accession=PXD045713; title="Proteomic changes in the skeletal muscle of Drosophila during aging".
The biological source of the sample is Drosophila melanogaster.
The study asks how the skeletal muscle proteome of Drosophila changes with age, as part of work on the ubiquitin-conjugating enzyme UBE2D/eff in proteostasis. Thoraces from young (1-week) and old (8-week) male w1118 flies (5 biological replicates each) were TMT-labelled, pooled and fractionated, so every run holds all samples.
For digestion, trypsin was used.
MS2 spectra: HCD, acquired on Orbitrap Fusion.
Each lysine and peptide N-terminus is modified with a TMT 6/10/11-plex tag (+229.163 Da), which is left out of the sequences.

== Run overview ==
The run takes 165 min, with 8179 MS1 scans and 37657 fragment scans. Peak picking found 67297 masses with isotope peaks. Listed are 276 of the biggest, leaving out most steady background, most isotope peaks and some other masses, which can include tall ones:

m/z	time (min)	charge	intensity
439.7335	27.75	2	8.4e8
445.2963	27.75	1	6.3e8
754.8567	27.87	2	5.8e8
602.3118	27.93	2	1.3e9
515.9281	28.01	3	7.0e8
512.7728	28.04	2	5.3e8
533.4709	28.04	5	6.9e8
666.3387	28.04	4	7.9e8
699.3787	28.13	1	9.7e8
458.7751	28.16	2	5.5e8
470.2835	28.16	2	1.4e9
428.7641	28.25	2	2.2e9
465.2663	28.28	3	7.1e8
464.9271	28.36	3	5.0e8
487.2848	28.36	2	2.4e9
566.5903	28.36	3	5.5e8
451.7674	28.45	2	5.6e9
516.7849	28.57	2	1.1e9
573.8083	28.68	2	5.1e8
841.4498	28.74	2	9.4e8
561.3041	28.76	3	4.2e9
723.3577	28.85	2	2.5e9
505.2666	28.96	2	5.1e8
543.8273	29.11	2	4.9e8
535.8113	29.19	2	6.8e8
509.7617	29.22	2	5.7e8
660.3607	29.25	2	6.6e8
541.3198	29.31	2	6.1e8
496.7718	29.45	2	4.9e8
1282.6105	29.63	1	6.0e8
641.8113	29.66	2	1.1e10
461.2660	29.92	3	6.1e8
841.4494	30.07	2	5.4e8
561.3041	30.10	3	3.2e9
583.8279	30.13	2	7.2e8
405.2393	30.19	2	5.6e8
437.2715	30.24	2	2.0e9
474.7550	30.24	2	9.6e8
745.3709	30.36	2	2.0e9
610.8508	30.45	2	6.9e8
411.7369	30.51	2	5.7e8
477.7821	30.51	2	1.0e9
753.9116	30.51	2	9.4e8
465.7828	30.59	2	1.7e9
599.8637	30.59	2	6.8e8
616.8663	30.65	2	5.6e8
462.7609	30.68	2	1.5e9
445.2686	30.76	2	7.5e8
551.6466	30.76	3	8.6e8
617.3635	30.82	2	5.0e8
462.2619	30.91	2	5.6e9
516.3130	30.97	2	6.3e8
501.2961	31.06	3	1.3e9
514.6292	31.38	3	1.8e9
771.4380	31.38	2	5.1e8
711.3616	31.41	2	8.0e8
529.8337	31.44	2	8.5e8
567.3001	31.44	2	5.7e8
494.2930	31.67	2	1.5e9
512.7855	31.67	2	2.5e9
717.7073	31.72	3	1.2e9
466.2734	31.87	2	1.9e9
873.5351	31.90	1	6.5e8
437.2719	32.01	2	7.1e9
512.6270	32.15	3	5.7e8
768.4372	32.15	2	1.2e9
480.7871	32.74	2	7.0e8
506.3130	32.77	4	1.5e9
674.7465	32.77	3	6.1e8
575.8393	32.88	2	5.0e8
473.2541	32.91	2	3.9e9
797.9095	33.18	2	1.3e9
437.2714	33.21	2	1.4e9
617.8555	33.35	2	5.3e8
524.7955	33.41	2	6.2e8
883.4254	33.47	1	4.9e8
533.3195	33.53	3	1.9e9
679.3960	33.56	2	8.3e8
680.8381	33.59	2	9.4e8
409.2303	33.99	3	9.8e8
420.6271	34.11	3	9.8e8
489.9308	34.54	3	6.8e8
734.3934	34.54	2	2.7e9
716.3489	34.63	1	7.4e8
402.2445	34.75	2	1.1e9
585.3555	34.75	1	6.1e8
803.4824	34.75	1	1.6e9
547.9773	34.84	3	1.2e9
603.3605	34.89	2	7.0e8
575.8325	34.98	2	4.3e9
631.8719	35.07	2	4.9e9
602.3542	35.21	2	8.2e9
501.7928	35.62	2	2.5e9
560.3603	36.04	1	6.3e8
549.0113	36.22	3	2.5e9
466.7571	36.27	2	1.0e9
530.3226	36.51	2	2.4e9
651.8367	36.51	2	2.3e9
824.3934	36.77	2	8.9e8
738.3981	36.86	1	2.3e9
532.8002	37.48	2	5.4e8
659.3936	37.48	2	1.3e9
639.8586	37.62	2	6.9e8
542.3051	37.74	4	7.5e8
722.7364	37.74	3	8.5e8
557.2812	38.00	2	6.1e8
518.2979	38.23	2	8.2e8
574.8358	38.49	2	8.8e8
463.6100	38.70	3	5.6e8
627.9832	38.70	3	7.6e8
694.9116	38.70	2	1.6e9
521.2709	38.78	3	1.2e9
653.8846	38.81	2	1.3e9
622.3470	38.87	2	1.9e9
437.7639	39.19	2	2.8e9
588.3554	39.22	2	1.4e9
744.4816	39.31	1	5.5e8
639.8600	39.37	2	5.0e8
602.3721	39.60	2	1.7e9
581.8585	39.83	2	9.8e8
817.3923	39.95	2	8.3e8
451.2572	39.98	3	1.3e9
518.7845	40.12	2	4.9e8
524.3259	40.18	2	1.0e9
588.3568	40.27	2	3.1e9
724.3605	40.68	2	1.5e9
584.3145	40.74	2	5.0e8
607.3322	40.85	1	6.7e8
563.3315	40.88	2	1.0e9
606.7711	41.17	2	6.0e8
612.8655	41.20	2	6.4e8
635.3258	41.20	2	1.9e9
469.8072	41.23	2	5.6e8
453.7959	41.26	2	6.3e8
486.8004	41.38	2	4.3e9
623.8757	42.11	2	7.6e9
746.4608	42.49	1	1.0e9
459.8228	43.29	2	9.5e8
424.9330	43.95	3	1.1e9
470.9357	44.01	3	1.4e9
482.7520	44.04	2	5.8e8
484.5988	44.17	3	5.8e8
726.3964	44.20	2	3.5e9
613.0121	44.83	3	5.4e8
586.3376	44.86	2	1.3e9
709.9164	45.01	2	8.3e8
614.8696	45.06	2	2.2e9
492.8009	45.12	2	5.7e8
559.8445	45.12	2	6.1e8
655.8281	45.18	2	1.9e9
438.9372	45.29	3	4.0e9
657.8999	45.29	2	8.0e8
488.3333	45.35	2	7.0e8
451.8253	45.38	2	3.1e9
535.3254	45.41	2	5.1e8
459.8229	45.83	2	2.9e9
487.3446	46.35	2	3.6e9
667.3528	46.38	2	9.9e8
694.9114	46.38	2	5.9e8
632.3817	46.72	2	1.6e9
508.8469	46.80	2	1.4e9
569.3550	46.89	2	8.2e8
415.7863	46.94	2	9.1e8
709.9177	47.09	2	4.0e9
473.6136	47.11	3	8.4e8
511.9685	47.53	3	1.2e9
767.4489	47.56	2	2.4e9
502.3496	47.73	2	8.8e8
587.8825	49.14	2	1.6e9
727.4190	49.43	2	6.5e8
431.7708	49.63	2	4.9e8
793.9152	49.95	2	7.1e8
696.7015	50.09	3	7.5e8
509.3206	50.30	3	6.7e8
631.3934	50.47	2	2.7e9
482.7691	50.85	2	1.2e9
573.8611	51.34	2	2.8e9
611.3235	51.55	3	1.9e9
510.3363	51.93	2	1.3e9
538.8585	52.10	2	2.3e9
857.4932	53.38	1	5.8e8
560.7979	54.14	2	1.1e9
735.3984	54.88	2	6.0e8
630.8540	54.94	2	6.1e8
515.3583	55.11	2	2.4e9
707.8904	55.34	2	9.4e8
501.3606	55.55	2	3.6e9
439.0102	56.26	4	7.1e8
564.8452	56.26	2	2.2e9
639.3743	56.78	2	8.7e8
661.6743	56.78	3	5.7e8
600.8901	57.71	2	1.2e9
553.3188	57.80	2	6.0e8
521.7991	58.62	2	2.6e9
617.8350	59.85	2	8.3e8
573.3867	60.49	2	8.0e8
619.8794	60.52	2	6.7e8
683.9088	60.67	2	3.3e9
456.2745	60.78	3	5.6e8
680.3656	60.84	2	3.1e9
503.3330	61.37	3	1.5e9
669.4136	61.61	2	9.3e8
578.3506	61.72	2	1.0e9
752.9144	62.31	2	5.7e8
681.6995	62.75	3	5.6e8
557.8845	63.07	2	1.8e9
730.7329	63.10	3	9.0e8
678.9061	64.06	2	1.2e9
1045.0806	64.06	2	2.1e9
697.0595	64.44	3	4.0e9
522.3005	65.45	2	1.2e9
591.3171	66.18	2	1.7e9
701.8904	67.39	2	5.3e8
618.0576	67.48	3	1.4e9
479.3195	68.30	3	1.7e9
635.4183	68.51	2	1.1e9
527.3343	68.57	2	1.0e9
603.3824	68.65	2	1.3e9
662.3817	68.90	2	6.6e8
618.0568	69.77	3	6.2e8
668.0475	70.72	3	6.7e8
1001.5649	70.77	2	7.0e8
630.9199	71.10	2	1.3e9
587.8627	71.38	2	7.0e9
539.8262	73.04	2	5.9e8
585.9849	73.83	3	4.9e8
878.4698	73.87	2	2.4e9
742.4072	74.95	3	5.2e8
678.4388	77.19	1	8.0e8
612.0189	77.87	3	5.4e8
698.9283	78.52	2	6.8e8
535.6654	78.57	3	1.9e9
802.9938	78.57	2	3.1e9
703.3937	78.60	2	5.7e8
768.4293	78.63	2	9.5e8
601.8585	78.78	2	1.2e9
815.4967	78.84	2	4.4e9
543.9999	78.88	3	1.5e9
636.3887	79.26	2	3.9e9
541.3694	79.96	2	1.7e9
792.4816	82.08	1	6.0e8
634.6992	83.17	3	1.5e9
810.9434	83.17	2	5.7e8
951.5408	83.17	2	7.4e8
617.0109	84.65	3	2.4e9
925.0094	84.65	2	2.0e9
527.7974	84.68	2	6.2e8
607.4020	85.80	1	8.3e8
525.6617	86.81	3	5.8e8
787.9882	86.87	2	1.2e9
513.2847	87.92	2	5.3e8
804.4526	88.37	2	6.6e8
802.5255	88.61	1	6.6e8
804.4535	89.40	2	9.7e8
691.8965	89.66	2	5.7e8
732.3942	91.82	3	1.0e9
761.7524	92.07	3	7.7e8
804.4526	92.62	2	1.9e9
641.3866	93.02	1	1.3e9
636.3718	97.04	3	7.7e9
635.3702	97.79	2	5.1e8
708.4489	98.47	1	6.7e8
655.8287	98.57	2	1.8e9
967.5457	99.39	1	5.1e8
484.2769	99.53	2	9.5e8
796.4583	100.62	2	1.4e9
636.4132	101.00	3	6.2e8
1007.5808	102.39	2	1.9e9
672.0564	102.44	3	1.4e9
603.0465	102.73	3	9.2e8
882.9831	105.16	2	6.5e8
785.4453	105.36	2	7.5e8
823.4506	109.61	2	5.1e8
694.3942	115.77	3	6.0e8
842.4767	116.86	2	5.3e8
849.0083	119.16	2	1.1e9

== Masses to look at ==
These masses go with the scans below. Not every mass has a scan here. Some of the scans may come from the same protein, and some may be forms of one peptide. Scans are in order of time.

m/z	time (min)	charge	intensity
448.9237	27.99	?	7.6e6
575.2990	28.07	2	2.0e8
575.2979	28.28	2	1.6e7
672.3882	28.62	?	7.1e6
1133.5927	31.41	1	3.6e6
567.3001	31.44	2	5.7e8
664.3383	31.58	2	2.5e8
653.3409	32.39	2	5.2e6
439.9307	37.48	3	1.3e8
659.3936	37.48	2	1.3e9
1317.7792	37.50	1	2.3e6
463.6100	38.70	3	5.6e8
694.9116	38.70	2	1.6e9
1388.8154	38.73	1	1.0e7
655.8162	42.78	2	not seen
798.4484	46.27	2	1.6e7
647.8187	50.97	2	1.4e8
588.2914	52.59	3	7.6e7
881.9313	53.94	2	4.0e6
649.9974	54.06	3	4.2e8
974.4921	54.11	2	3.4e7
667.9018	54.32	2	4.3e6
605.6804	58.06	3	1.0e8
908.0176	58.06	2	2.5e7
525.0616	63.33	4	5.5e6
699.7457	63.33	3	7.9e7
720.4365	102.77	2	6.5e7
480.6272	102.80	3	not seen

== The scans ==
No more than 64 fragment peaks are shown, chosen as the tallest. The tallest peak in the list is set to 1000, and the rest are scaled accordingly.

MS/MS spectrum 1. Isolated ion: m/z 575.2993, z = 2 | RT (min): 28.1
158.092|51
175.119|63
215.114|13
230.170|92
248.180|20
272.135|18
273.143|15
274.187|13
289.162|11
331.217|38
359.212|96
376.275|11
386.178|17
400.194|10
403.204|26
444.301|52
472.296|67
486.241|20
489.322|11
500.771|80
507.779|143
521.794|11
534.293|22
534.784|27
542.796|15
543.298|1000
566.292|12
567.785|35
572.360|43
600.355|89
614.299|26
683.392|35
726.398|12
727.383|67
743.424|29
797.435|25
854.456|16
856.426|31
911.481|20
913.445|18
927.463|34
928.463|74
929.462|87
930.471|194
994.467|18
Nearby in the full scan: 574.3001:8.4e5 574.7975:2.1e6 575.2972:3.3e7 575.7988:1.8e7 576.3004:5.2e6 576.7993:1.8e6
Peaks accounted for:
m/z 175.12: y1
m/z 289.16: y3
m/z 403.20: y4
m/z 359.21: b1
m/z 472.30: b2
m/z 600.36: b3
m/z 158.09: y1-NH3
m/z 215.11: y2-NH3
m/z 272.14: y3-NH3
m/z 386.18: y4-NH3
m/z 486.24: y5-CH4SO
m/z 614.30: y6-CH4SO
m/z 727.38: y7-CH4SO
m/z 683.39: b4-CH4SO
m/z 797.44: b5-CH4SO
m/z 854.46: b6-CH4SO
m/z 911.48: b7-CH4SO
m/z 331.22: a1
m/z 444.30: a2
m/z 572.36: a3
m/z 543.30: parent-CH4SO^2
m/z 566.29: parent-H2O^2
m/z 230.17: tag ion
Ranking:
* EIQM[Oxidation]NGGR - 99%
From: Bent, isoform I (bt, L0MN91)

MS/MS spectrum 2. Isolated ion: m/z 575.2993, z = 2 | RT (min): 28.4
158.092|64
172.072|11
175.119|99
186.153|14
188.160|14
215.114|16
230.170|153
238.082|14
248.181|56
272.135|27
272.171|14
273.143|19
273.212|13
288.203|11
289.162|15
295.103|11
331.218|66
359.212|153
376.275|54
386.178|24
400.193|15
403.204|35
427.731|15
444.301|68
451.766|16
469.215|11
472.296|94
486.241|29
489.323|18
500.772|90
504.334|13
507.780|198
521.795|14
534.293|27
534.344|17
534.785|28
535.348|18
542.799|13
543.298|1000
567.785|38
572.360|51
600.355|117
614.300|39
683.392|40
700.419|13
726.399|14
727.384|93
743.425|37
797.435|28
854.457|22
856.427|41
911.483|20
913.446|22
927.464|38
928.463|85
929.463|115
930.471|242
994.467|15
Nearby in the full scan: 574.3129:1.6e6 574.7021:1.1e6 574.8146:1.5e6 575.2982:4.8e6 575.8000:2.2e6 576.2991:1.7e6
Same precursor as scan 1 and at about the same time. Recurring here: scan 1's b1, b2, b3, y1, y3 and y4.
Peaks accounted for:
m/z 175.12: y1
m/z 289.16: y3
m/z 403.20: y4
m/z 359.21: b1
m/z 472.30: b2
m/z 600.36: b3
m/z 158.09: y1-NH3
m/z 215.11: y2-NH3
m/z 272.14: y3-NH3
m/z 386.18: y4-NH3
m/z 486.24: y5-CH4SO
m/z 614.30: y6-CH4SO
m/z 727.38: y7-CH4SO
m/z 683.39: b4-CH4SO
m/z 797.44: b5-CH4SO
m/z 854.46: b6-CH4SO
m/z 911.48: b7-CH4SO
m/z 331.22: a1
m/z 444.30: a2
m/z 572.36: a3
m/z 543.30: parent-CH4SO^2
m/z 230.17: tag ion
Ranking:
* EIQM[Oxidation]NGGR - 99%
From: Bent, isoform I (bt, L0MN91)

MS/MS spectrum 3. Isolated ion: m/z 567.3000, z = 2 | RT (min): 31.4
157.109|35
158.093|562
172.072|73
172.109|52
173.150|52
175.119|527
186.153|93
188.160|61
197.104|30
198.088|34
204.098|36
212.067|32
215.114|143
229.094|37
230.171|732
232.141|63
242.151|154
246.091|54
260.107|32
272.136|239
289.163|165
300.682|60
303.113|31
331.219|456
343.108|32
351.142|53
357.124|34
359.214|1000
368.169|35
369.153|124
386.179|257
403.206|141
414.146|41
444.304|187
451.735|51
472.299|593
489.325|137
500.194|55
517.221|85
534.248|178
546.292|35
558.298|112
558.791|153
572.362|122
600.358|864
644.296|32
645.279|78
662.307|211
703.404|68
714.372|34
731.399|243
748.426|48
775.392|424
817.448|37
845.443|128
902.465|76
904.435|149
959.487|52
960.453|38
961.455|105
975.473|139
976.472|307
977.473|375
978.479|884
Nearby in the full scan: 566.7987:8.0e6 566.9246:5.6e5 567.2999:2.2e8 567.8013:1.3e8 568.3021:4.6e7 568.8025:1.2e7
Against scan 1, the neutral mass is about 16.00 Da lighter. Shared peaks include scan 1's b1, b2, b3, y1, y3 and y4.
Peaks accounted for:
m/z 175.12: y1
m/z 232.14: y2
m/z 289.16: y3
m/z 403.21: y4
m/z 534.25: y5
m/z 662.31: y6
m/z 775.39: y7
m/z 359.21: b1
m/z 472.30: b2
m/z 600.36: b3
m/z 731.40: b4
m/z 845.44: b5
m/z 902.47: b6
m/z 959.49: b7
m/z 157.11: y1-H2O
m/z 158.09: y1-NH3
m/z 215.11: y2-NH3
m/z 272.14: y3-NH3
m/z 386.18: y4-NH3
m/z 517.22: y5-NH3
m/z 645.28: y6-NH3
m/z 714.37: b4-NH3
m/z 331.22: a1
m/z 444.30: a2
m/z 572.36: a3
m/z 703.40: a4
m/z 817.45: a5
m/z 558.30: parent-H2O^2
m/z 558.79: parent-NH3^2
m/z 172.07: int(NG)
m/z 229.09: int(NGG)
m/z 242.15: int(IQ)
m/z 246.09: int(MN)
m/z 260.11: int(QM)
m/z 303.11: int(MNG)
m/z 230.17: tag ion
Ranking:
* EIQMNGGR - 99%
From: Bent, isoform I (bt, L0MN91)

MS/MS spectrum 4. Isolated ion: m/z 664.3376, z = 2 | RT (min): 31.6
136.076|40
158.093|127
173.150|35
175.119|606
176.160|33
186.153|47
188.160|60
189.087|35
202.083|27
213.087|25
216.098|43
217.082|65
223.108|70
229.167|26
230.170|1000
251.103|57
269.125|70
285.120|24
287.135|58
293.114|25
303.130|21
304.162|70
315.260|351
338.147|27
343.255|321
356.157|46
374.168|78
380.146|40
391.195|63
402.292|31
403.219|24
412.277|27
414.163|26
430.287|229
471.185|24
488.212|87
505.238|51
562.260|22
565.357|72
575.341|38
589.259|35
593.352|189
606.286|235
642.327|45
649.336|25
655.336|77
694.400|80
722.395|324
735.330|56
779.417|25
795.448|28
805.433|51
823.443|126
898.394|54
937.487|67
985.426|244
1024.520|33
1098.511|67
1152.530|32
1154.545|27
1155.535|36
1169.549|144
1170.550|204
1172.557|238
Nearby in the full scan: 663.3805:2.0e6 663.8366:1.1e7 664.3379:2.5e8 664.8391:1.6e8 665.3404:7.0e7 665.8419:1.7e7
Peaks accounted for:
m/z 175.12: y1
m/z 304.16: y2
m/z 391.20: y3
m/z 505.24: y4
m/z 606.29: y5
m/z 735.33: y6
m/z 898.39: y7
m/z 985.43: y8
m/z 343.26: b1
m/z 430.29: b2
m/z 593.35: b3
m/z 722.40: b4
m/z 823.44: b5
m/z 937.49: b6
m/z 1024.52: b7
m/z 158.09: y1-NH3
m/z 287.14: y2-NH3
m/z 374.17: y3-NH3
m/z 488.21: y4-NH3
m/z 589.26: y5-NH3
m/z 412.28: b2-H2O
m/z 575.34: b3-H2O
m/z 805.43: b5-H2O
m/z 315.26: a1
m/z 402.29: a2
m/z 565.36: a3
m/z 694.40: a4
m/z 795.45: a5
m/z 655.34: parent-H2O^2
m/z 189.09: int(SE-CO)
m/z 202.08: int(NS)
m/z 216.10: int(TN)
m/z 217.08: int(SE)
m/z 223.11: int(SY-CO)
m/z 251.10: int(SY)
m/z 285.12: int(TNS-H2O)
m/z 293.11: int(YE)
m/z 303.13: int(TNS)
m/z 380.15: int(SYE)
m/z 136.08: imm. Y
m/z 230.17: tag ion
Ranking:
* ISYETNSER - 99%
From: Bent, isoform I (bt, L0MN91)

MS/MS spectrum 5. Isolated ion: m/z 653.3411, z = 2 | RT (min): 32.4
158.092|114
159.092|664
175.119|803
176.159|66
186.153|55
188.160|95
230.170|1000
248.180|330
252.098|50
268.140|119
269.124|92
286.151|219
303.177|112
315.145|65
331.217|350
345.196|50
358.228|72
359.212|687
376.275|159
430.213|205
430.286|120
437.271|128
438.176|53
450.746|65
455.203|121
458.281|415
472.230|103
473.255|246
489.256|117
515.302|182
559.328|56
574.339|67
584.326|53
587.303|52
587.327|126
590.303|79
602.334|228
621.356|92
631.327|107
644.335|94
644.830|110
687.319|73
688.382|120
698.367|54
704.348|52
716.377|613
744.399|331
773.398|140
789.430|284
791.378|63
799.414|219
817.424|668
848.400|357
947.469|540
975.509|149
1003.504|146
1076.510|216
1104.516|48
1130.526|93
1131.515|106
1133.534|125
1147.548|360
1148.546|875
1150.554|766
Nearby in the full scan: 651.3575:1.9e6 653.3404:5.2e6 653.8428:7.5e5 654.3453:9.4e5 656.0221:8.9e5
Peaks accounted for:
m/z 175.12: y1
m/z 303.18: y2
m/z 489.26: y3
m/z 590.30: y4
m/z 704.35: y5
m/z 791.38: y6
m/z 848.40: y7
m/z 947.47: y8
m/z 359.21: b1
m/z 458.28: b2
m/z 515.30: b3
m/z 602.33: b4
m/z 716.38: b5
m/z 817.42: b6
m/z 1003.50: b7
m/z 158.09: y1-NH3
m/z 286.15: y2-NH3
m/z 472.23: y3-NH3
m/z 687.32: y5-NH3
m/z 584.33: b4-H2O
m/z 698.37: b5-H2O
m/z 799.41: b6-H2O
m/z 331.22: a1
m/z 430.29: a2
m/z 574.34: a4
m/z 688.38: a5
m/z 789.43: a6
m/z 975.51: a7
m/z 644.34: parent-H2O^2
m/z 644.83: parent-NH3^2
m/z 315.15: int(WQ)
m/z 159.09: imm. W
m/z 230.17: tag ion
Ranking:
* EVGSNTWQR - 99%
From: Bent, isoform I (bt, L0MN91)

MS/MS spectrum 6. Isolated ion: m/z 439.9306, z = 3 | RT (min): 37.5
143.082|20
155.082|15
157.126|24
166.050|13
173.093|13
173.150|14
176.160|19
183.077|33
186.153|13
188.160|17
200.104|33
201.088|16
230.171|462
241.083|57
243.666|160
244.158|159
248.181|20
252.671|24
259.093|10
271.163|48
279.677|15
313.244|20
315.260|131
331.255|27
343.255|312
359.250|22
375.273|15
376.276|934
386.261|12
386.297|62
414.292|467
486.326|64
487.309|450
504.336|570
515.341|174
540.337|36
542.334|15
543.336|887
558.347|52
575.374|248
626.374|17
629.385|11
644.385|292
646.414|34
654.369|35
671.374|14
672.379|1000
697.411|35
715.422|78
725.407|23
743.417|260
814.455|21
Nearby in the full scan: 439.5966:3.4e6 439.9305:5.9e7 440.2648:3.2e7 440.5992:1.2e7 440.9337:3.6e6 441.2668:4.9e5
Peaks accounted for:
m/z 376.28: y1
m/z 504.34: y2
m/z 252.67: y2^2
m/z 575.37: y3
m/z 646.41: y4
m/z 343.26: b1
m/z 414.29: b2
m/z 543.34: b3
m/z 672.38: b4
m/z 743.42: b5
m/z 814.46: b6
m/z 359.25: y1-NH3
m/z 486.33: y2-H2O
m/z 487.31: y2-NH3
m/z 244.16: y2-NH3^2
m/z 558.35: y3-NH3
m/z 279.68: y3-NH3^2
m/z 629.39: y4-NH3
m/z 654.37: b4-H2O
m/z 725.41: b5-H2O
m/z 315.26: a1
m/z 386.30: a2
m/z 515.34: a3
m/z 644.39: a4
m/z 715.42: a5
m/z 143.08: int(AA)
m/z 173.09: int(AE-CO)
m/z 183.08: int(AE-H2O)
m/z 200.10: int(AQ)
m/z 201.09: int(AE)
m/z 241.08: int(EE-H2O)
m/z 259.09: int(EE)
m/z 230.17: tag ion
Ranking:
* LAEEAAQK - 99%
From: Uncharacterized protein CG45076 (CG45076, C0HK92)

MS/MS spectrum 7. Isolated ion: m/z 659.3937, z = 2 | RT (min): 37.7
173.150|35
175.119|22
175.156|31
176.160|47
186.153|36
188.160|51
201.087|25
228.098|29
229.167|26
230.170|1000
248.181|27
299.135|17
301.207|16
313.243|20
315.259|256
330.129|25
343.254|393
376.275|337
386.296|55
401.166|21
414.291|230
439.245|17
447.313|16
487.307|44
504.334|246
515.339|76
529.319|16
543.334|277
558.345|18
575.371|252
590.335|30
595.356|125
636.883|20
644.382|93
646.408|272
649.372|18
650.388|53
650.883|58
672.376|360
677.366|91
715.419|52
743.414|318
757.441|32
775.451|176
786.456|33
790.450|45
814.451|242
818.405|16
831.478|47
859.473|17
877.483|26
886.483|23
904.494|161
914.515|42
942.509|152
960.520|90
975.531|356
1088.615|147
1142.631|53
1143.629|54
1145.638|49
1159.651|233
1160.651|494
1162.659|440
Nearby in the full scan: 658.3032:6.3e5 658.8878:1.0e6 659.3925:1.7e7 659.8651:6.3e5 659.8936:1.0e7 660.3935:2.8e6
Same neutral mass as scan 6, at another charge and at about the same time. Shared peaks include that scan's b3, b4, b5, b6, y1, y2, y3 and y4.
Peaks accounted for:
m/z 376.28: y1
m/z 504.33: y2
m/z 575.37: y3
m/z 646.41: y4
m/z 775.45: y5
m/z 904.49: y6
m/z 975.53: y7
m/z 343.25: b1
m/z 414.29: b2
m/z 543.33: b3
m/z 672.38: b4
m/z 743.41: b5
m/z 814.45: b6
m/z 942.51: b7
m/z 487.31: y2-NH3
m/z 558.35: y3-NH3
m/z 757.44: y5-H2O
m/z 886.48: y6-H2O
m/z 315.26: a1
m/z 386.30: a2
m/z 515.34: a3
m/z 644.38: a4
m/z 715.42: a5
m/z 786.46: a6
m/z 914.52: a7
m/z 650.39: parent-H2O^2
m/z 650.88: parent-NH3^2
m/z 201.09: int(AE)
m/z 330.13: int(AEE)
m/z 401.17: int(AEEA)
m/z 230.17: tag ion
Ranking:
* LAEEAAQK - 99%
From: Uncharacterized protein CG45076 (CG45076, C0HK92)

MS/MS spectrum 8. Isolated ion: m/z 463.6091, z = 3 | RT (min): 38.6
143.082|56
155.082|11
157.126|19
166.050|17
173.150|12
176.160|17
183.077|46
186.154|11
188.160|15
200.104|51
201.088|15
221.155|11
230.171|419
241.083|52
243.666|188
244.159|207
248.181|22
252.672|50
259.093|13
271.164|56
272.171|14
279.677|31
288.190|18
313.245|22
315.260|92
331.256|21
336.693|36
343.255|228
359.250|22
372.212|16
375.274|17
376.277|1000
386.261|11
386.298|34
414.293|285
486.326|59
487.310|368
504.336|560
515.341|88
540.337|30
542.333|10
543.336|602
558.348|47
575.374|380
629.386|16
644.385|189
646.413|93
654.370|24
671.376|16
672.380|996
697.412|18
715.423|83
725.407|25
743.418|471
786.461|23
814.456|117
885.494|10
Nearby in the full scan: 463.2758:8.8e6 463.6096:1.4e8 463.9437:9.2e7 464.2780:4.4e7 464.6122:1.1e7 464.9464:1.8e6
Peaks accounted for:
m/z 376.28: y1
m/z 504.34: y2
m/z 252.67: y2^2
m/z 575.37: y3
m/z 288.19: y3^2
m/z 646.41: y4
m/z 343.26: b1
m/z 414.29: b2
m/z 543.34: b3
m/z 672.38: b4
m/z 743.42: b5
m/z 814.46: b6
m/z 885.49: b7
m/z 359.25: y1-NH3
m/z 486.33: y2-H2O
m/z 487.31: y2-NH3
m/z 244.16: y2-NH3^2
m/z 558.35: y3-NH3
m/z 279.68: y3-NH3^2
m/z 629.39: y4-NH3
m/z 654.37: b4-H2O
m/z 725.41: b5-H2O
m/z 315.26: a1
m/z 386.30: a2
m/z 515.34: a3
m/z 644.39: a4
m/z 715.42: a5
m/z 786.46: a6
m/z 143.08: int(AA)
m/z 183.08: int(AE-H2O)
m/z 200.10: int(AQ)
m/z 201.09: int(AE)
m/z 241.08: int(EE-H2O)
m/z 259.09: int(EE)
m/z 230.17: tag ion
Ranking:
* LAEEAAAQK - 99%
From: Uncharacterized protein CG45076 (CG45076, C0HK92)

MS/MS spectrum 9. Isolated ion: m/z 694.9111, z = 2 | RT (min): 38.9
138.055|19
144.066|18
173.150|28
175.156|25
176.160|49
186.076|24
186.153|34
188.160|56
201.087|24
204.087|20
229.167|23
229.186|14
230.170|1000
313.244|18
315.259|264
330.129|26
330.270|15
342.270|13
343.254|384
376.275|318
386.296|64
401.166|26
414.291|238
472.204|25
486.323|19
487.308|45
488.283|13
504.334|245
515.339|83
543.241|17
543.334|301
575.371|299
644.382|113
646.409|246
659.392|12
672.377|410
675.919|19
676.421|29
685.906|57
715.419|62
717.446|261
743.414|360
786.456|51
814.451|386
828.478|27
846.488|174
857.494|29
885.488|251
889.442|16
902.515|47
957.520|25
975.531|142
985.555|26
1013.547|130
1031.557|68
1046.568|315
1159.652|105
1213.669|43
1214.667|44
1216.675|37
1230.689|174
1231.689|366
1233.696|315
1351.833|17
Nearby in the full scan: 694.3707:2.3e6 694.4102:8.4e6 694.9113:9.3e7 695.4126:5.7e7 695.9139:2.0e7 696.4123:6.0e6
Same neutral mass as scan 8, in a different charge state and at about the same time. Shared peaks include scan 8's b4, b5, b6, b7, y1, y2, y3 and y4.
Peaks accounted for:
m/z 376.28: y1
m/z 504.33: y2
m/z 575.37: y3
m/z 646.41: y4
m/z 717.45: y5
m/z 846.49: y6
m/z 975.53: y7
m/z 1046.57: y8
m/z 343.25: b1
m/z 414.29: b2
m/z 543.33: b3
m/z 672.38: b4
m/z 743.41: b5
m/z 814.45: b6
m/z 885.49: b7
m/z 1013.55: b8
m/z 486.32: y2-H2O
m/z 487.31: y2-NH3
m/z 828.48: y6-H2O
m/z 957.52: y7-H2O
m/z 315.26: a1
m/z 386.30: a2
m/z 515.34: a3
m/z 644.38: a4
m/z 715.42: a5
m/z 786.46: a6
m/z 857.49: a7
m/z 985.56: a8
m/z 685.91: parent-H2O^2
m/z 201.09: int(AE)
m/z 330.13: int(AEE)
m/z 401.17: int(AEEA)
m/z 230.17: tag ion
Ranking:
* LAEEAAAQK - 99%
From: Uncharacterized protein CG45076 (CG45076, C0HK92)

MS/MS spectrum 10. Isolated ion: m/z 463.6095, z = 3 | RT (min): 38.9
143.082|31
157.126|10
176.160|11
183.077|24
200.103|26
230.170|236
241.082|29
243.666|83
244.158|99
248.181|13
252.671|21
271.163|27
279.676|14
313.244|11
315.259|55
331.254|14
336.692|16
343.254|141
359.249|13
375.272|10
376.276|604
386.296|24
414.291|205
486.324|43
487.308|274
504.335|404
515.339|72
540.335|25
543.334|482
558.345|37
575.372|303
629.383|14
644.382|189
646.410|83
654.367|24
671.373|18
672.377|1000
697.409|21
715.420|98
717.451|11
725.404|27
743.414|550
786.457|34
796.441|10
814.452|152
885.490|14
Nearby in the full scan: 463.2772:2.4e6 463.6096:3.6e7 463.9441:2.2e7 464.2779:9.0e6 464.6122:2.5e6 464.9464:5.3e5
Same neutral mass as scan 9, in a different charge state and at about the same time. Shared peaks include scan 9's b5, b6, b7, y1, y2, y3, y4 and y5.
Peaks accounted for:
m/z 376.28: y1
m/z 504.34: y2
m/z 252.67: y2^2
m/z 575.37: y3
m/z 646.41: y4
m/z 717.45: y5
m/z 343.25: b1
m/z 414.29: b2
m/z 543.33: b3
m/z 672.38: b4
m/z 743.41: b5
m/z 814.45: b6
m/z 885.49: b7
m/z 359.25: y1-NH3
m/z 486.32: y2-H2O
m/z 487.31: y2-NH3
m/z 244.16: y2-NH3^2
m/z 558.35: y3-NH3
m/z 279.68: y3-NH3^2
m/z 629.38: y4-NH3
m/z 654.37: b4-H2O
m/z 725.40: b5-H2O
m/z 796.44: b6-H2O
m/z 315.26: a1
m/z 386.30: a2
m/z 515.34: a3
m/z 644.38: a4
m/z 715.42: a5
m/z 786.46: a6
m/z 143.08: int(AA)
m/z 200.10: int(AQ)
m/z 230.17: tag ion
Ranking:
* LAEEAAAQK - 99%
From: Uncharacterized protein CG45076 (CG45076, C0HK92)

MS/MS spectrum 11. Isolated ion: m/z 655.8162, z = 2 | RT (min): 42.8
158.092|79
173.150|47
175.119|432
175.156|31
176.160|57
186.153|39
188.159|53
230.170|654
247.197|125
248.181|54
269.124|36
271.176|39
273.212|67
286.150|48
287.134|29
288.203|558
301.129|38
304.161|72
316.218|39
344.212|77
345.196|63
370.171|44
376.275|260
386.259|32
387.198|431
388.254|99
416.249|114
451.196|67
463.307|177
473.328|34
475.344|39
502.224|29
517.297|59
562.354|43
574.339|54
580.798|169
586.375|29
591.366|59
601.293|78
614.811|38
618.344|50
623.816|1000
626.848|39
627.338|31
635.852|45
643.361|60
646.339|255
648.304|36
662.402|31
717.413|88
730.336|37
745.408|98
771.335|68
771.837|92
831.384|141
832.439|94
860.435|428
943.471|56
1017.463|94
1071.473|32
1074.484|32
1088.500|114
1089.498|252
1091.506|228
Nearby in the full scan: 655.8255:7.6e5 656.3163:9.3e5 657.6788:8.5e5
Peaks accounted for:
m/z 175.12: y1
m/z 304.16: y2
m/z 451.20: y3
m/z 416.25: b1
m/z 517.30: b2
m/z 646.34: b3
m/z 745.41: b4
m/z 860.44: b5
m/z 158.09: y1-NH3
m/z 286.15: y2-H2O
m/z 287.13: y2-NH3
m/z 387.20: y3-CH4SO
m/z 502.22: y4-CH4SO
m/z 601.29: y5-CH4SO
m/z 730.34: y6-CH4SO
m/z 831.38: y7-CH4SO
m/z 943.47: b6-CH4SO
m/z 388.25: a1
m/z 618.34: a3
m/z 717.41: a4
m/z 832.44: a5
m/z 623.82: parent-CH4SO^2
m/z 230.17: tag ion
Ranking:
* WTEVDM[Oxidation]ER - 99%
From: Electron transfer flavoprotein-ubiquinone oxidoreductase (Etf-QO, Q7JWF1)

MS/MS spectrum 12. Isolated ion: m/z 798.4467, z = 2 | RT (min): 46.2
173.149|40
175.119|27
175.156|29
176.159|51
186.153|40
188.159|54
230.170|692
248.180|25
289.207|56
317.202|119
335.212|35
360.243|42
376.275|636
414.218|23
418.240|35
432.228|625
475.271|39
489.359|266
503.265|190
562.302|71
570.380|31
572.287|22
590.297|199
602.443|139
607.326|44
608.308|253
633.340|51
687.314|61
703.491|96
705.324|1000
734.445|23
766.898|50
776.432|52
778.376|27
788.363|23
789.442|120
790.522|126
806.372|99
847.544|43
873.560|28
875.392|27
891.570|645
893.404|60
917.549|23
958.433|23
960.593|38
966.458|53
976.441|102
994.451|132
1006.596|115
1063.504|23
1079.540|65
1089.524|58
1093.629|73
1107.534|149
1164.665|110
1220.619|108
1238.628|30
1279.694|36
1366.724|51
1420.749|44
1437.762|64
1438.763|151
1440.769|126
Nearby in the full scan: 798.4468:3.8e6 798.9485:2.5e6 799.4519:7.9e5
Peaks accounted for:
m/z 376.28: y1
m/z 489.36: y2
m/z 602.44: y3
m/z 703.49: y4
m/z 790.52: y5
m/z 891.57: y6
m/z 1006.60: y7
m/z 1093.63: y8
m/z 1164.67: y9
m/z 1279.69: y10
m/z 317.20: b1
m/z 432.23: b2
m/z 503.27: b3
m/z 590.30: b4
m/z 705.32: b5
m/z 806.37: b6
m/z 893.40: b7
m/z 994.45: b8
m/z 1107.53: b9
m/z 1220.62: b10
m/z 873.56: y6-H2O
m/z 414.22: b2-H2O
m/z 572.29: b4-H2O
m/z 687.31: b5-H2O
m/z 788.36: b6-H2O
m/z 875.39: b7-H2O
m/z 976.44: b8-H2O
m/z 1089.52: b9-H2O
m/z 289.21: a1
m/z 475.27: a3
m/z 562.30: a4
m/z 778.38: a6
m/z 966.46: a8
m/z 1079.54: a9
m/z 789.44: parent-H2O^2
m/z 230.17: tag ion
Ranking:
* SDASDTSTLIK - 99%
From: Bent, isoform I (bt, L0MN91)

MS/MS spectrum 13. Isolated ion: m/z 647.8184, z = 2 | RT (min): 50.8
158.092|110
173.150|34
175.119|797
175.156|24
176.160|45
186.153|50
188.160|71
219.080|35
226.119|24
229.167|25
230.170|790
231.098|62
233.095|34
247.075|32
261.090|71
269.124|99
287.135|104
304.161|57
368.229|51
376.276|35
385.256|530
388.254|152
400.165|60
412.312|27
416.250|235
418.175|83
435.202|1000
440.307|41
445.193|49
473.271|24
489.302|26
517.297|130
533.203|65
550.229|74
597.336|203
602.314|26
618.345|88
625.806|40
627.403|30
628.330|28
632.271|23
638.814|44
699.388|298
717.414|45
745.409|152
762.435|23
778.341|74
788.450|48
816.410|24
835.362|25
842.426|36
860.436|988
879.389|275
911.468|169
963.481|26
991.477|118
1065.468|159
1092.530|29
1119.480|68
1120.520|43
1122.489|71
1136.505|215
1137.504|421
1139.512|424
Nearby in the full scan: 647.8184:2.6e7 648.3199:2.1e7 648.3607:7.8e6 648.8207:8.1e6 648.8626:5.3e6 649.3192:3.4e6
Compared with scan 11, this peptide measures about 16.00 Da lighter. Recurring here: that scan's b1, b2, b4, b5, y1 and y2. Shifted by that mass: that scan's y3 to 435.20.
Peaks accounted for:
m/z 175.12: y1
m/z 304.16: y2
m/z 435.20: y3
m/z 550.23: y4
m/z 778.34: y6
m/z 879.39: y7
m/z 416.25: b1
m/z 517.30: b2
m/z 745.41: b4
m/z 860.44: b5
m/z 991.48: b6
m/z 1120.52: b7
m/z 158.09: y1-NH3
m/z 287.14: y2-NH3
m/z 418.18: y3-NH3
m/z 533.20: y4-NH3
m/z 632.27: y5-NH3
m/z 628.33: b3-H2O
m/z 842.43: b5-H2O
m/z 388.25: a1
m/z 489.30: a2
m/z 618.35: a3
m/z 717.41: a4
m/z 963.48: a6
m/z 1092.53: a7
m/z 638.81: parent-H2O^2
m/z 219.08: int(DM-CO)
m/z 231.10: int(TE)
m/z 233.10: int(ME-CO)
m/z 247.08: int(DM)
m/z 261.09: int(ME)
m/z 445.19: int(TEVD)
m/z 230.17: tag ion
Ranking:
* WTEVDMER - 99%
From: Electron transfer flavoprotein-ubiquinone oxidoreductase (Etf-QO, Q7JWF1)

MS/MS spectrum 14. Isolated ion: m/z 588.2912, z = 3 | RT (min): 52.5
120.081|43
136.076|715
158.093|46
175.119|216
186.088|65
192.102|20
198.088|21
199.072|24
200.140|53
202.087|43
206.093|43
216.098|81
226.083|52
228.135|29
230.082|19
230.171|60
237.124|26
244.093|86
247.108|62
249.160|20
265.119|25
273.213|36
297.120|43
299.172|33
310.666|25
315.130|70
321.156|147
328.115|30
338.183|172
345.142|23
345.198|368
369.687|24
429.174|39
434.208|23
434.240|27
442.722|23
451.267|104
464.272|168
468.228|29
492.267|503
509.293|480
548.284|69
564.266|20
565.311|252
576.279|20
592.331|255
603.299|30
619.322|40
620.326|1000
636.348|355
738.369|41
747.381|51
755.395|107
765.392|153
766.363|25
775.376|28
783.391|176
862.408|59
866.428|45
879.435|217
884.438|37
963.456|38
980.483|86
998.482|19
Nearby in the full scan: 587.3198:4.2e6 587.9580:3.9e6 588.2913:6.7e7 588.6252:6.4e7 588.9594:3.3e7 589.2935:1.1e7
Peaks accounted for:
m/z 175.12: y1
m/z 338.18: y2
m/z 451.27: y3
m/z 565.31: y4
m/z 636.35: y5
m/z 765.39: y6
m/z 879.44: y7
m/z 980.48: y8
m/z 345.20: b1
m/z 492.27: b2
m/z 620.33: b3
m/z 783.39: b4
m/z 884.44: b5
m/z 998.48: b6
m/z 158.09: y1-NH3
m/z 321.16: y2-NH3
m/z 434.24: y3-NH3
m/z 548.28: y4-NH3
m/z 619.32: y5-NH3
m/z 747.38: y6-H2O
m/z 862.41: y7-NH3
m/z 963.46: y8-NH3
m/z 603.30: b3-NH3
m/z 766.36: b4-NH3
m/z 866.43: b5-H2O
m/z 464.27: a2
m/z 592.33: a3
m/z 755.40: a4
m/z 186.09: int(AN)
m/z 198.09: int(TN-H2O)
m/z 200.14: int(NI-CO)
m/z 216.10: int(TN)
m/z 226.08: int(NE-H2O)
m/z 228.14: int(NI)
m/z 237.12: int(YT-CO)
m/z 244.09: int(NE)
m/z 247.11: int(YT-H2O)
m/z 265.12: int(YT)
m/z 297.12: int(NEA-H2O)
m/z 299.17: int(ANI)
m/z 315.13: int(NEA)
m/z 345.14: int(TNE)
m/z 429.17: int(NEAN)
m/z 120.08: imm. F
m/z 136.08: imm. Y
m/z 230.17: tag ion
Ranking:
* DFQYTNEANIYR - 99%
From: Bent, isoform I (bt, L0MN91)

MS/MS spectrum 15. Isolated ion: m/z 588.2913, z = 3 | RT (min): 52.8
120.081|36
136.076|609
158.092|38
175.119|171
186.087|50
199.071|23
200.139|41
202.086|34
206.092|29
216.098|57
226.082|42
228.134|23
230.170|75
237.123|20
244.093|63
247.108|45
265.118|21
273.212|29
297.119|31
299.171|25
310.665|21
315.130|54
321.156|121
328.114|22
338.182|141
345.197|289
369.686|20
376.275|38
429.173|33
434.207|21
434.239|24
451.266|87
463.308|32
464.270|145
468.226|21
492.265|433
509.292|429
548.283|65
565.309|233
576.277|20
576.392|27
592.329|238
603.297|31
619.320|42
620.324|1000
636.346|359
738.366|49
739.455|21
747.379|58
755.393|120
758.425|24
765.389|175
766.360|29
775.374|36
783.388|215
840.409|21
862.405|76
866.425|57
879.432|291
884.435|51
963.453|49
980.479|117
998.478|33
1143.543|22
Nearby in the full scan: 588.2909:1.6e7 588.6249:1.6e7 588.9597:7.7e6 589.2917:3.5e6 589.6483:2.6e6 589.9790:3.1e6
The same precursor as scan 14 and at about the same time. Shared peaks include that scan's y1, y2, y3, y4, y5, y6, y7 and y8.
Peaks accounted for:
m/z 175.12: y1
m/z 338.18: y2
m/z 451.27: y3
m/z 565.31: y4
m/z 636.35: y5
m/z 765.39: y6
m/z 879.43: y7
m/z 980.48: y8
m/z 1143.54: y9
m/z 345.20: b1
m/z 492.27: b2
m/z 620.32: b3
m/z 783.39: b4
m/z 884.44: b5
m/z 998.48: b6
m/z 158.09: y1-NH3
m/z 321.16: y2-NH3
m/z 434.24: y3-NH3
m/z 548.28: y4-NH3
m/z 619.32: y5-NH3
m/z 747.38: y6-H2O
m/z 862.41: y7-NH3
m/z 963.45: y8-NH3
m/z 603.30: b3-NH3
m/z 766.36: b4-NH3
m/z 866.43: b5-H2O
m/z 464.27: a2
m/z 592.33: a3
m/z 755.39: a4
m/z 186.09: int(AN)
m/z 200.14: int(NI-CO)
m/z 216.10: int(TN)
m/z 226.08: int(NE-H2O)
m/z 228.13: int(NI)
m/z 237.12: int(YT-CO)
m/z 244.09: int(NE)
m/z 247.11: int(YT-H2O)
m/z 265.12: int(YT)
m/z 297.12: int(NEA-H2O)
m/z 299.17: int(ANI)
m/z 315.13: int(NEA)
m/z 429.17: int(NEAN)
m/z 120.08: imm. F
m/z 136.08: imm. Y
m/z 230.17: tag ion
Ranking:
* DFQYTNEANIYR - 99%
From: Bent, isoform I (bt, L0MN91)

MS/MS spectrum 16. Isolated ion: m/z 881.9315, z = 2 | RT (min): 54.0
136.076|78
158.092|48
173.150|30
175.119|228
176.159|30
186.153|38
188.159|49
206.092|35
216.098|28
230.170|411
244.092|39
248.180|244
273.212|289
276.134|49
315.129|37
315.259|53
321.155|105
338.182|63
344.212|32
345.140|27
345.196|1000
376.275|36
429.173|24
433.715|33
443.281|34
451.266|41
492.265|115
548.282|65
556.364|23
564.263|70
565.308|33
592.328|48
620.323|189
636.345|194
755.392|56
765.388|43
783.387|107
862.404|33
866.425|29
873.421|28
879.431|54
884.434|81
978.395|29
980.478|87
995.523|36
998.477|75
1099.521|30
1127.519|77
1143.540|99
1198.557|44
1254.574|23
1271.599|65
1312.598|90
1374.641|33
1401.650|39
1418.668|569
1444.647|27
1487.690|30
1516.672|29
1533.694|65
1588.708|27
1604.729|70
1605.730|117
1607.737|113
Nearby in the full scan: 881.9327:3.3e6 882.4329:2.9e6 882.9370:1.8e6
The same neutral mass as scan 14, in a different charge state, but 2 min later. Recurring here: that scan's y1, y2, y3, y4, y5, y6, y7 and y8.
Peaks accounted for:
m/z 175.12: y1
m/z 338.18: y2
m/z 451.27: y3
m/z 565.31: y4
m/z 636.35: y5
m/z 765.39: y6
m/z 879.43: y7
m/z 980.48: y8
m/z 1143.54: y9
m/z 1271.60: y10
m/z 1418.67: y11
m/z 345.20: b1
m/z 492.27: b2
m/z 620.32: b3
m/z 783.39: b4
m/z 884.43: b5
m/z 998.48: b6
m/z 1127.52: b7
m/z 1198.56: b8
m/z 1312.60: b9
m/z 158.09: y1-NH3
m/z 321.16: y2-NH3
m/z 548.28: y4-NH3
m/z 862.40: y7-NH3
m/z 1254.57: y10-NH3
m/z 1401.65: y11-NH3
m/z 866.43: b5-H2O
m/z 592.33: a3
m/z 755.39: a4
m/z 1099.52: a7
m/z 873.42: parent-NH3^2
m/z 216.10: int(TN)
m/z 244.09: int(NE)
m/z 276.13: int(FQ)
m/z 315.13: int(NEA)
m/z 345.14: int(TNE)
m/z 429.17: int(NEAN)
m/z 136.08: imm. Y
m/z 230.17: tag ion
Ranking:
* DFQYTNEANIYR - 99%
From: Bent, isoform I (bt, L0MN91)

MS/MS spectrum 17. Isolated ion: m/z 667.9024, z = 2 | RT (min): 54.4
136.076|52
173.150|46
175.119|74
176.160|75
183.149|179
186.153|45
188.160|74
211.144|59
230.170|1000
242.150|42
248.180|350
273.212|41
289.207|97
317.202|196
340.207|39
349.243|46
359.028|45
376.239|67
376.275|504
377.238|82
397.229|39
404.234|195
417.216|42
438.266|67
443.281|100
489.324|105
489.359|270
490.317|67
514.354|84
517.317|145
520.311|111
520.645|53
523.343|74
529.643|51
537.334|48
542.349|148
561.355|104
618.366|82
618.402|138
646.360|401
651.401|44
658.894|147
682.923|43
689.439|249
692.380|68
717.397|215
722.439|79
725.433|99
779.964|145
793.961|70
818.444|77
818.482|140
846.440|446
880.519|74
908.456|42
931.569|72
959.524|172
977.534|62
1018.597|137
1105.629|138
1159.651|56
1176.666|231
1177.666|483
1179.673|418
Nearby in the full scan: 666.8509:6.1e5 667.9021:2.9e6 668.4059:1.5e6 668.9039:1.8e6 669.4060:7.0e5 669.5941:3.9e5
Peaks accounted for:
m/z 376.28: y1
m/z 489.36: y2
m/z 618.40: y3
m/z 689.44: y4
m/z 818.48: y5
m/z 931.57: y6
m/z 1018.60: y7
m/z 317.20: b1
m/z 404.23: b2
m/z 517.32: b3
m/z 646.36: b4
m/z 717.40: b5
m/z 846.44: b6
m/z 959.52: b7
m/z 289.21: a1
m/z 376.24: a2
m/z 489.32: a3
m/z 618.37: a4
m/z 818.44: a6
m/z 658.89: parent-H2O^2
m/z 230.17: tag ion
Ranking:
* SSLEAELK - 99%
From: Structural maintenance of chromosomes protein (SMC3, Q24098)

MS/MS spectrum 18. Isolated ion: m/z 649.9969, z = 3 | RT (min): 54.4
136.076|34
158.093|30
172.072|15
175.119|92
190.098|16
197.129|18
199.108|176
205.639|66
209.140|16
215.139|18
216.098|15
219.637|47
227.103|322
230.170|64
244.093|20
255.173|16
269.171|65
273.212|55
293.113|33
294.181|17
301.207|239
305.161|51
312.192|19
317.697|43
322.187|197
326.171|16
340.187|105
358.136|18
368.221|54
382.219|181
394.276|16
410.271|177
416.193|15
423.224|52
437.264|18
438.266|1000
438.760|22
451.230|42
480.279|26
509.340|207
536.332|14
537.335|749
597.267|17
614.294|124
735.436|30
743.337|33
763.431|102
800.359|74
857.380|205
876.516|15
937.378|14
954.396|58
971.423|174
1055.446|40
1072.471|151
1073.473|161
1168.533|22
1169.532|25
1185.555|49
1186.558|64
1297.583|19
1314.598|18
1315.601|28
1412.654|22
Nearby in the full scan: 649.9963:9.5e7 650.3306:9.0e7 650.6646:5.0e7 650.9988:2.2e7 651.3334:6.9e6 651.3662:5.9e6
Peaks accounted for:
m/z 175.12: y1
m/z 322.19: y2
m/z 451.23: y3
m/z 614.29: y4
m/z 743.34: y5
m/z 800.36: y6
m/z 857.38: y7
m/z 971.42: y8
m/z 1072.47: y9
m/z 1185.56: y10
m/z 1314.60: y11
m/z 301.21: b1
m/z 438.27: b2
m/z 219.64: b2^2
m/z 537.34: b3
m/z 269.17: b3^2
m/z 317.70: b4^2
m/z 763.43: b5
m/z 382.22: b5^2
m/z 876.52: b6
m/z 438.76: b6^2
m/z 158.09: y1-NH3
m/z 305.16: y2-NH3
m/z 597.27: y4-NH3
m/z 954.40: y8-NH3
m/z 1055.45: y9-NH3
m/z 1168.53: y10-NH3
m/z 480.28: b7-H2O^2
m/z 273.21: a1
m/z 410.27: a2
m/z 509.34: a3
m/z 735.44: a5
m/z 172.07: int(NG)
m/z 197.13: int(VP)
m/z 199.11: int(PE-CO)
m/z 215.14: int(LT)
m/z 216.10: int(TN)
m/z 227.10: int(PE)
m/z 244.09: int(GGE)
m/z 293.11: int(EY)
m/z 326.17: int(VPE)
m/z 340.19: int(PEL)
m/z 358.14: int(NGGE)
m/z 136.08: imm. Y
m/z 230.17: tag ion
m/z 1073.47: y9 13C
m/z 1169.53: y10-NH3 13C
m/z 1186.56: y10 13C
m/z 1315.60: y11 13C
Ranking:
* AHVPELTNGGEYEFR - 99%
From: Bent, isoform I (bt, L0MN91)

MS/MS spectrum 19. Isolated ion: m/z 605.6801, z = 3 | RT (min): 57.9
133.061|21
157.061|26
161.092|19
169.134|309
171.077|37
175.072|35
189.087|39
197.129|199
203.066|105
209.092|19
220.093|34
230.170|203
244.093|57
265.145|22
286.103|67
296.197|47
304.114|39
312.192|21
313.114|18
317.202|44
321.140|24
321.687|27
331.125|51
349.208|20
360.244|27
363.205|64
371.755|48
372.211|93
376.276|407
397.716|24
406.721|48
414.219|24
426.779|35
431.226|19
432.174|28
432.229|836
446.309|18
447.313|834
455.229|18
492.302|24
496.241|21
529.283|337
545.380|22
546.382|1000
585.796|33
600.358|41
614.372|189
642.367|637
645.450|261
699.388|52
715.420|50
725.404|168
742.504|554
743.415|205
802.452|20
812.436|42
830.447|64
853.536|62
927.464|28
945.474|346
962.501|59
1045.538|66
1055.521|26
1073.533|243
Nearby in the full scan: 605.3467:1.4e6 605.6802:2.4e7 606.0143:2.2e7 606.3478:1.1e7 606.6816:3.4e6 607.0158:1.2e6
Peaks accounted for:
m/z 376.28: y1
m/z 447.31: y2
m/z 546.38: y3
m/z 645.45: y4
m/z 742.50: y5
m/z 371.76: y5^2
m/z 317.20: b1
m/z 432.23: b2
m/z 529.28: b3
m/z 642.37: b4
m/z 743.42: b5
m/z 830.45: b6
m/z 945.47: b7
m/z 1073.53: b8
m/z 853.54: y6-NH3
m/z 414.22: b2-H2O
m/z 725.40: b5-H2O
m/z 812.44: b6-H2O
m/z 927.46: b7-H2O
m/z 1055.52: b8-H2O
m/z 614.37: a4
m/z 715.42: a5
m/z 802.45: a6
m/z 1045.54: a8
m/z 161.09: int(TS-CO)
m/z 169.13: int(PV-CO)
m/z 171.08: int(TS-H2O)
m/z 175.07: int(SD-CO)
m/z 189.09: int(TS)
m/z 197.13: int(PV)
m/z 203.07: int(SD)
m/z 244.09: int(DQ)
m/z 286.10: int(TSD-H2O)
m/z 296.20: int(PVV)
m/z 304.11: int(TSD)
m/z 312.19: int(PLT)
m/z 313.11: int(SDQ-H2O)
m/z 331.13: int(SDQ)
m/z 432.17: int(TSDQ)
m/z 230.17: tag ion
Ranking:
* SDPLTSDQPVVAK - 99%
From: Bent, isoform I (bt, L0MN91)

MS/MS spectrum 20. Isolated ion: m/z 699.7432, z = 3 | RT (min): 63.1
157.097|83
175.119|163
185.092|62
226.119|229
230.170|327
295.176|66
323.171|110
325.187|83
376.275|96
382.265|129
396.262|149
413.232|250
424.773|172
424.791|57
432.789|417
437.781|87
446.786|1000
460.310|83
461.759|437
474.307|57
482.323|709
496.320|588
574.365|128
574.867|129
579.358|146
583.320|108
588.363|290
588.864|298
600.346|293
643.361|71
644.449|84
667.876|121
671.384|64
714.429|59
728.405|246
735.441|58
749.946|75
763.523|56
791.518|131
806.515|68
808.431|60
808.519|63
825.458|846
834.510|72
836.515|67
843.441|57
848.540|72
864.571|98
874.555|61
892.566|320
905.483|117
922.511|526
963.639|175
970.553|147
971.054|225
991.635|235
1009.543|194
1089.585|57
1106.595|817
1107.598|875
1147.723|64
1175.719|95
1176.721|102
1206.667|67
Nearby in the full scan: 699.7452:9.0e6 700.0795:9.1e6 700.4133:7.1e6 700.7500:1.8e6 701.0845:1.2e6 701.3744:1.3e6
Peaks accounted for:
m/z 175.12: y1
m/z 600.35: y5
m/z 671.38: y6
m/z 728.41: y7
m/z 825.46: y8
m/z 413.23: y8^2
m/z 922.51: y9
m/z 461.76: y9^2
m/z 1009.54: y10
m/z 1106.60: y11
m/z 644.45: b2
m/z 791.52: b3
m/z 396.26: b3^2
m/z 892.57: b4
m/z 446.79: b4^2
m/z 991.64: b5
m/z 496.32: b5^2
m/z 1175.72: b7
m/z 588.36: b7^2
m/z 583.32: y5-NH3
m/z 808.43: y8-NH3
m/z 905.48: y9-NH3
m/z 874.56: b4-H2O
m/z 437.78: b4-H2O^2
m/z 579.36: b7-H2O^2
m/z 763.52: a3
m/z 864.57: a4
m/z 963.64: a5
m/z 1147.72: a7
m/z 157.10: int(PS-CO)
m/z 185.09: int(PS)
m/z 226.12: int(PQ)
m/z 323.17: int(PPGA)
m/z 325.19: int(PQV)
m/z 230.17: tag ion
m/z 588.86: b7^2 13C
m/z 1107.60: y11 13C
m/z 1176.72: b7 13C
Ranking:
* GKFTVPSPPGAPQVTR - 99%
From: Bent, isoform I (bt, L0MN91)

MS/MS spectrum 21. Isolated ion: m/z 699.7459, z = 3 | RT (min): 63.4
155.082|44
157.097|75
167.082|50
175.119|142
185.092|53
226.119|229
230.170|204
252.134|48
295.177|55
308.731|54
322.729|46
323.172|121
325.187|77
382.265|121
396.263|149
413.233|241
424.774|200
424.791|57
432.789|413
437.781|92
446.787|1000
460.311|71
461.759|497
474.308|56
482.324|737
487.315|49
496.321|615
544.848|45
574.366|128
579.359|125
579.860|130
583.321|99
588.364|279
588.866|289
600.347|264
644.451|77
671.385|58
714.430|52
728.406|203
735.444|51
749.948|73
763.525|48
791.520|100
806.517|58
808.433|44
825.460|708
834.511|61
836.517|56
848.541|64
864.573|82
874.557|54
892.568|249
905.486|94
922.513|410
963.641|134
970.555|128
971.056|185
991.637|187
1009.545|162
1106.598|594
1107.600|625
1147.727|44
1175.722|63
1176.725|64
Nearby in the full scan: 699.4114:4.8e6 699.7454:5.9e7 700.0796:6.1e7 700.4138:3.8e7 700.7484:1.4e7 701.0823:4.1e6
The same precursor as scan 20 and at about the same time. The peaks in common include that scan's y6, y7, y8, y8^2, y9, y9^2, y10 and y11.
Peaks accounted for:
m/z 175.12: y1
m/z 600.35: y5
m/z 671.39: y6
m/z 728.41: y7
m/z 825.46: y8
m/z 413.23: y8^2
m/z 922.51: y9
m/z 461.76: y9^2
m/z 1009.55: y10
m/z 1106.60: y11
m/z 644.45: b2
m/z 322.73: b2^2
m/z 791.52: b3
m/z 396.26: b3^2
m/z 892.57: b4
m/z 446.79: b4^2
m/z 991.64: b5
m/z 496.32: b5^2
m/z 544.85: b6^2
m/z 1175.72: b7
m/z 588.36: b7^2
m/z 583.32: y5-NH3
m/z 808.43: y8-NH3
m/z 905.49: y9-NH3
m/z 874.56: b4-H2O
m/z 437.78: b4-H2O^2
m/z 487.32: b5-H2O^2
m/z 579.36: b7-H2O^2
m/z 763.53: a3
m/z 864.57: a4
m/z 963.64: a5
m/z 1147.73: a7
m/z 155.08: int(PG)
m/z 157.10: int(PS-CO)
m/z 167.08: int(PS-H2O)
m/z 185.09: int(PS)
m/z 226.12: int(PQ)
m/z 252.13: int(PPG)
m/z 323.17: int(PPGA)
m/z 325.19: int(PQV)
m/z 230.17: tag ion
m/z 579.86: b7-H2O^2 13C
m/z 588.87: b7^2 13C
m/z 1107.60: y11 13C
m/z 1176.73: b7 13C
Ranking:
* GKFTVPSPPGAPQVTR - 99%
From: Bent, isoform I (bt, L0MN91)

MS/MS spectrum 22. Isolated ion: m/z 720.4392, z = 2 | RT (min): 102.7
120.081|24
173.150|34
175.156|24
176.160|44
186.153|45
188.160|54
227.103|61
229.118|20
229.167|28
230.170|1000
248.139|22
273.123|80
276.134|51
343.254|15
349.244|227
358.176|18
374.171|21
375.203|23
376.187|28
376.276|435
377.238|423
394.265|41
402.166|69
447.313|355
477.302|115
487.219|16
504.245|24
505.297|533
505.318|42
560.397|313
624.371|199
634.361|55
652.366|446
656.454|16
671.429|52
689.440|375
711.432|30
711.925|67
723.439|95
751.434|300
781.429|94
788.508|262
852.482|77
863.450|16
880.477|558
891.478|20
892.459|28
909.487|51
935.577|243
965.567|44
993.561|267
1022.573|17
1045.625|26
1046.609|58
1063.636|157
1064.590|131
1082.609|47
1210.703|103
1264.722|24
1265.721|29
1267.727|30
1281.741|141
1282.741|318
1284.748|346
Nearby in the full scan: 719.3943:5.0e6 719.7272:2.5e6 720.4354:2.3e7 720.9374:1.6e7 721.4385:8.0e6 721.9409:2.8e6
Peaks accounted for:
m/z 376.28: y1
m/z 447.31: y2
m/z 560.40: y3
m/z 689.44: y4
m/z 788.51: y5
m/z 935.58: y6
m/z 1063.64: y7
m/z 377.24: b1
m/z 505.30: b2
m/z 652.37: b3
m/z 751.43: b4
m/z 880.48: b5
m/z 993.56: b6
m/z 1064.59: b7
m/z 671.43: y4-H2O
m/z 1045.63: y7-H2O
m/z 1046.61: y7-NH3
m/z 634.36: b3-H2O
m/z 863.45: b5-NH3
m/z 349.24: a1
m/z 477.30: a2
m/z 624.37: a3
m/z 723.44: a4
m/z 852.48: a5
m/z 965.57: a6
m/z 711.43: parent-H2O^2
m/z 711.93: parent-NH3^2
m/z 229.12: int(VE)
m/z 248.14: int(QF-CO)
m/z 276.13: int(QF)
m/z 358.18: int(FVE-H2O)
m/z 375.20: int(QFV)
m/z 376.19: int(FVE)
m/z 504.25: int(QFVE)
m/z 120.08: imm. F
m/z 230.17: tag ion
Ranking:
* FQFVELAK - 99%
From: Phenylalanine--tRNA ligase beta subunit (beta-PheRS, Q9VCA5)

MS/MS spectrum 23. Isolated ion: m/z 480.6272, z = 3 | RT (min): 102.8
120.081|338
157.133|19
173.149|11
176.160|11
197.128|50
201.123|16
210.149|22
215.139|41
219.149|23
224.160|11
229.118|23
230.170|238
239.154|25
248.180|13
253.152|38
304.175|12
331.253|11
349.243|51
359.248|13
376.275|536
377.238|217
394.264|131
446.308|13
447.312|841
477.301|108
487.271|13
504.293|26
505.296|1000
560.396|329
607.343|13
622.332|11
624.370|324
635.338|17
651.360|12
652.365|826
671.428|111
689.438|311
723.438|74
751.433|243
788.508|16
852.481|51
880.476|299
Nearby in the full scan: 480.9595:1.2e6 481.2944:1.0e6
The same neutral mass as scan 22, at another charge and at about the same time. Shared peaks include scan 22's b3, b4, b5, y1, y2, y3, y4 and y5.
Peaks accounted for:
m/z 376.28: y1
m/z 447.31: y2
m/z 224.16: y2^2
m/z 560.40: y3
m/z 689.44: y4
m/z 788.51: y5
m/z 377.24: b1
m/z 505.30: b2
m/z 652.37: b3
m/z 751.43: b4
m/z 880.48: b5
m/z 359.25: y1-NH3
m/z 671.43: y4-H2O
m/z 635.34: b3-NH3
m/z 349.24: a1
m/z 477.30: a2
m/z 624.37: a3
m/z 723.44: a4
m/z 852.48: a5
m/z 201.12: int(VE-CO)
m/z 229.12: int(VE)
m/z 120.08: imm. F
m/z 230.17: tag ion
Ranking:
* FQFVELAK - 99%
From: Phenylalanine--tRNA ligase beta subunit (beta-PheRS, Q9VCA5)

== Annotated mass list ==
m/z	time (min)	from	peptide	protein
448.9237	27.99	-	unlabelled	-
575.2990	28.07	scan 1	EIQM[Oxidation]NGGR	Bent, isoform I (L0MN91)
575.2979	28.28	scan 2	EIQM[Oxidation]NGGR	Bent, isoform I (L0MN91)
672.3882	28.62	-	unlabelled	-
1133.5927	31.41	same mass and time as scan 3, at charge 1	EIQMNGGR	Bent, isoform I (L0MN91)
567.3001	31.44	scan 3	EIQMNGGR	Bent, isoform I (L0MN91)
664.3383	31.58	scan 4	ISYETNSER	Bent, isoform I (L0MN91)
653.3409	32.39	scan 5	EVGSNTWQR	Bent, isoform I (L0MN91)
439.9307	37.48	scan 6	LAEEAAQK	CG45076
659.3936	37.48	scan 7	LAEEAAQK	CG45076
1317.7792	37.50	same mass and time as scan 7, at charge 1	LAEEAAQK	CG45076
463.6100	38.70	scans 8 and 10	LAEEAAAQK	CG45076
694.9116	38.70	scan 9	LAEEAAAQK	CG45076
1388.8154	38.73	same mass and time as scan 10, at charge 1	LAEEAAAQK	CG45076
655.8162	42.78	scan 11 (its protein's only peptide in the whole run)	WTEVDM[Oxidation]ER	Etf-QO (rests on one peptide)
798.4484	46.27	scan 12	SDASDTSTLIK	Bent, isoform I (L0MN91)
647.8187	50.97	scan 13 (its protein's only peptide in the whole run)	WTEVDMER	Etf-QO (rests on one peptide)
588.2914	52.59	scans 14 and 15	DFQYTNEANIYR	Bent, isoform I (L0MN91)
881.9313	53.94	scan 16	DFQYTNEANIYR	Bent, isoform I (L0MN91)
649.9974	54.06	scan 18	AHVPELTNGGEYEFR	Bent, isoform I (L0MN91)
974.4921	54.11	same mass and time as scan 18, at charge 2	AHVPELTNGGEYEFR	Bent, isoform I (L0MN91)
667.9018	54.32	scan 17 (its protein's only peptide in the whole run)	SSLEAELK	SMC3 (rests on one peptide)
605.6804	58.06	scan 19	SDPLTSDQPVVAK	Bent, isoform I (L0MN91)
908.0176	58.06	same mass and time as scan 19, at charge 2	SDPLTSDQPVVAK	Bent, isoform I (L0MN91)
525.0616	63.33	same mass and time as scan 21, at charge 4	GKFTVPSPPGAPQVTR	Bent, isoform I (L0MN91)
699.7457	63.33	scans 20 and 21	GKFTVPSPPGAPQVTR	Bent, isoform I (L0MN91)
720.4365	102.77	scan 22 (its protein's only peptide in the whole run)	FQFVELAK	beta-PheRS (rests on one peptide)
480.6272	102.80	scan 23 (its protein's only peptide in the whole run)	FQFVELAK	beta-PheRS (rests on one peptide)

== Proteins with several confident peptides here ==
- Scans 1, 2, 3, 4, 5, 12, 14, 15, 16, 18, 19, 20 and 21: 8 peptides of Bent, isoform I (bt, L0MN91). These scans cover residues 5461-5475, 5977-5989, 6145-6153, 7079-7094, 7226-7233, 7518-7526, 7851-7861 and 8718-8729 of its 8866 residues.
- Scans 6, 7, 8, 9 and 10: 2 peptides of Uncharacterized protein CG45076 (CG45076, C0HK92). These scans cover residues 416-424 and 470-477 of its 619 residues.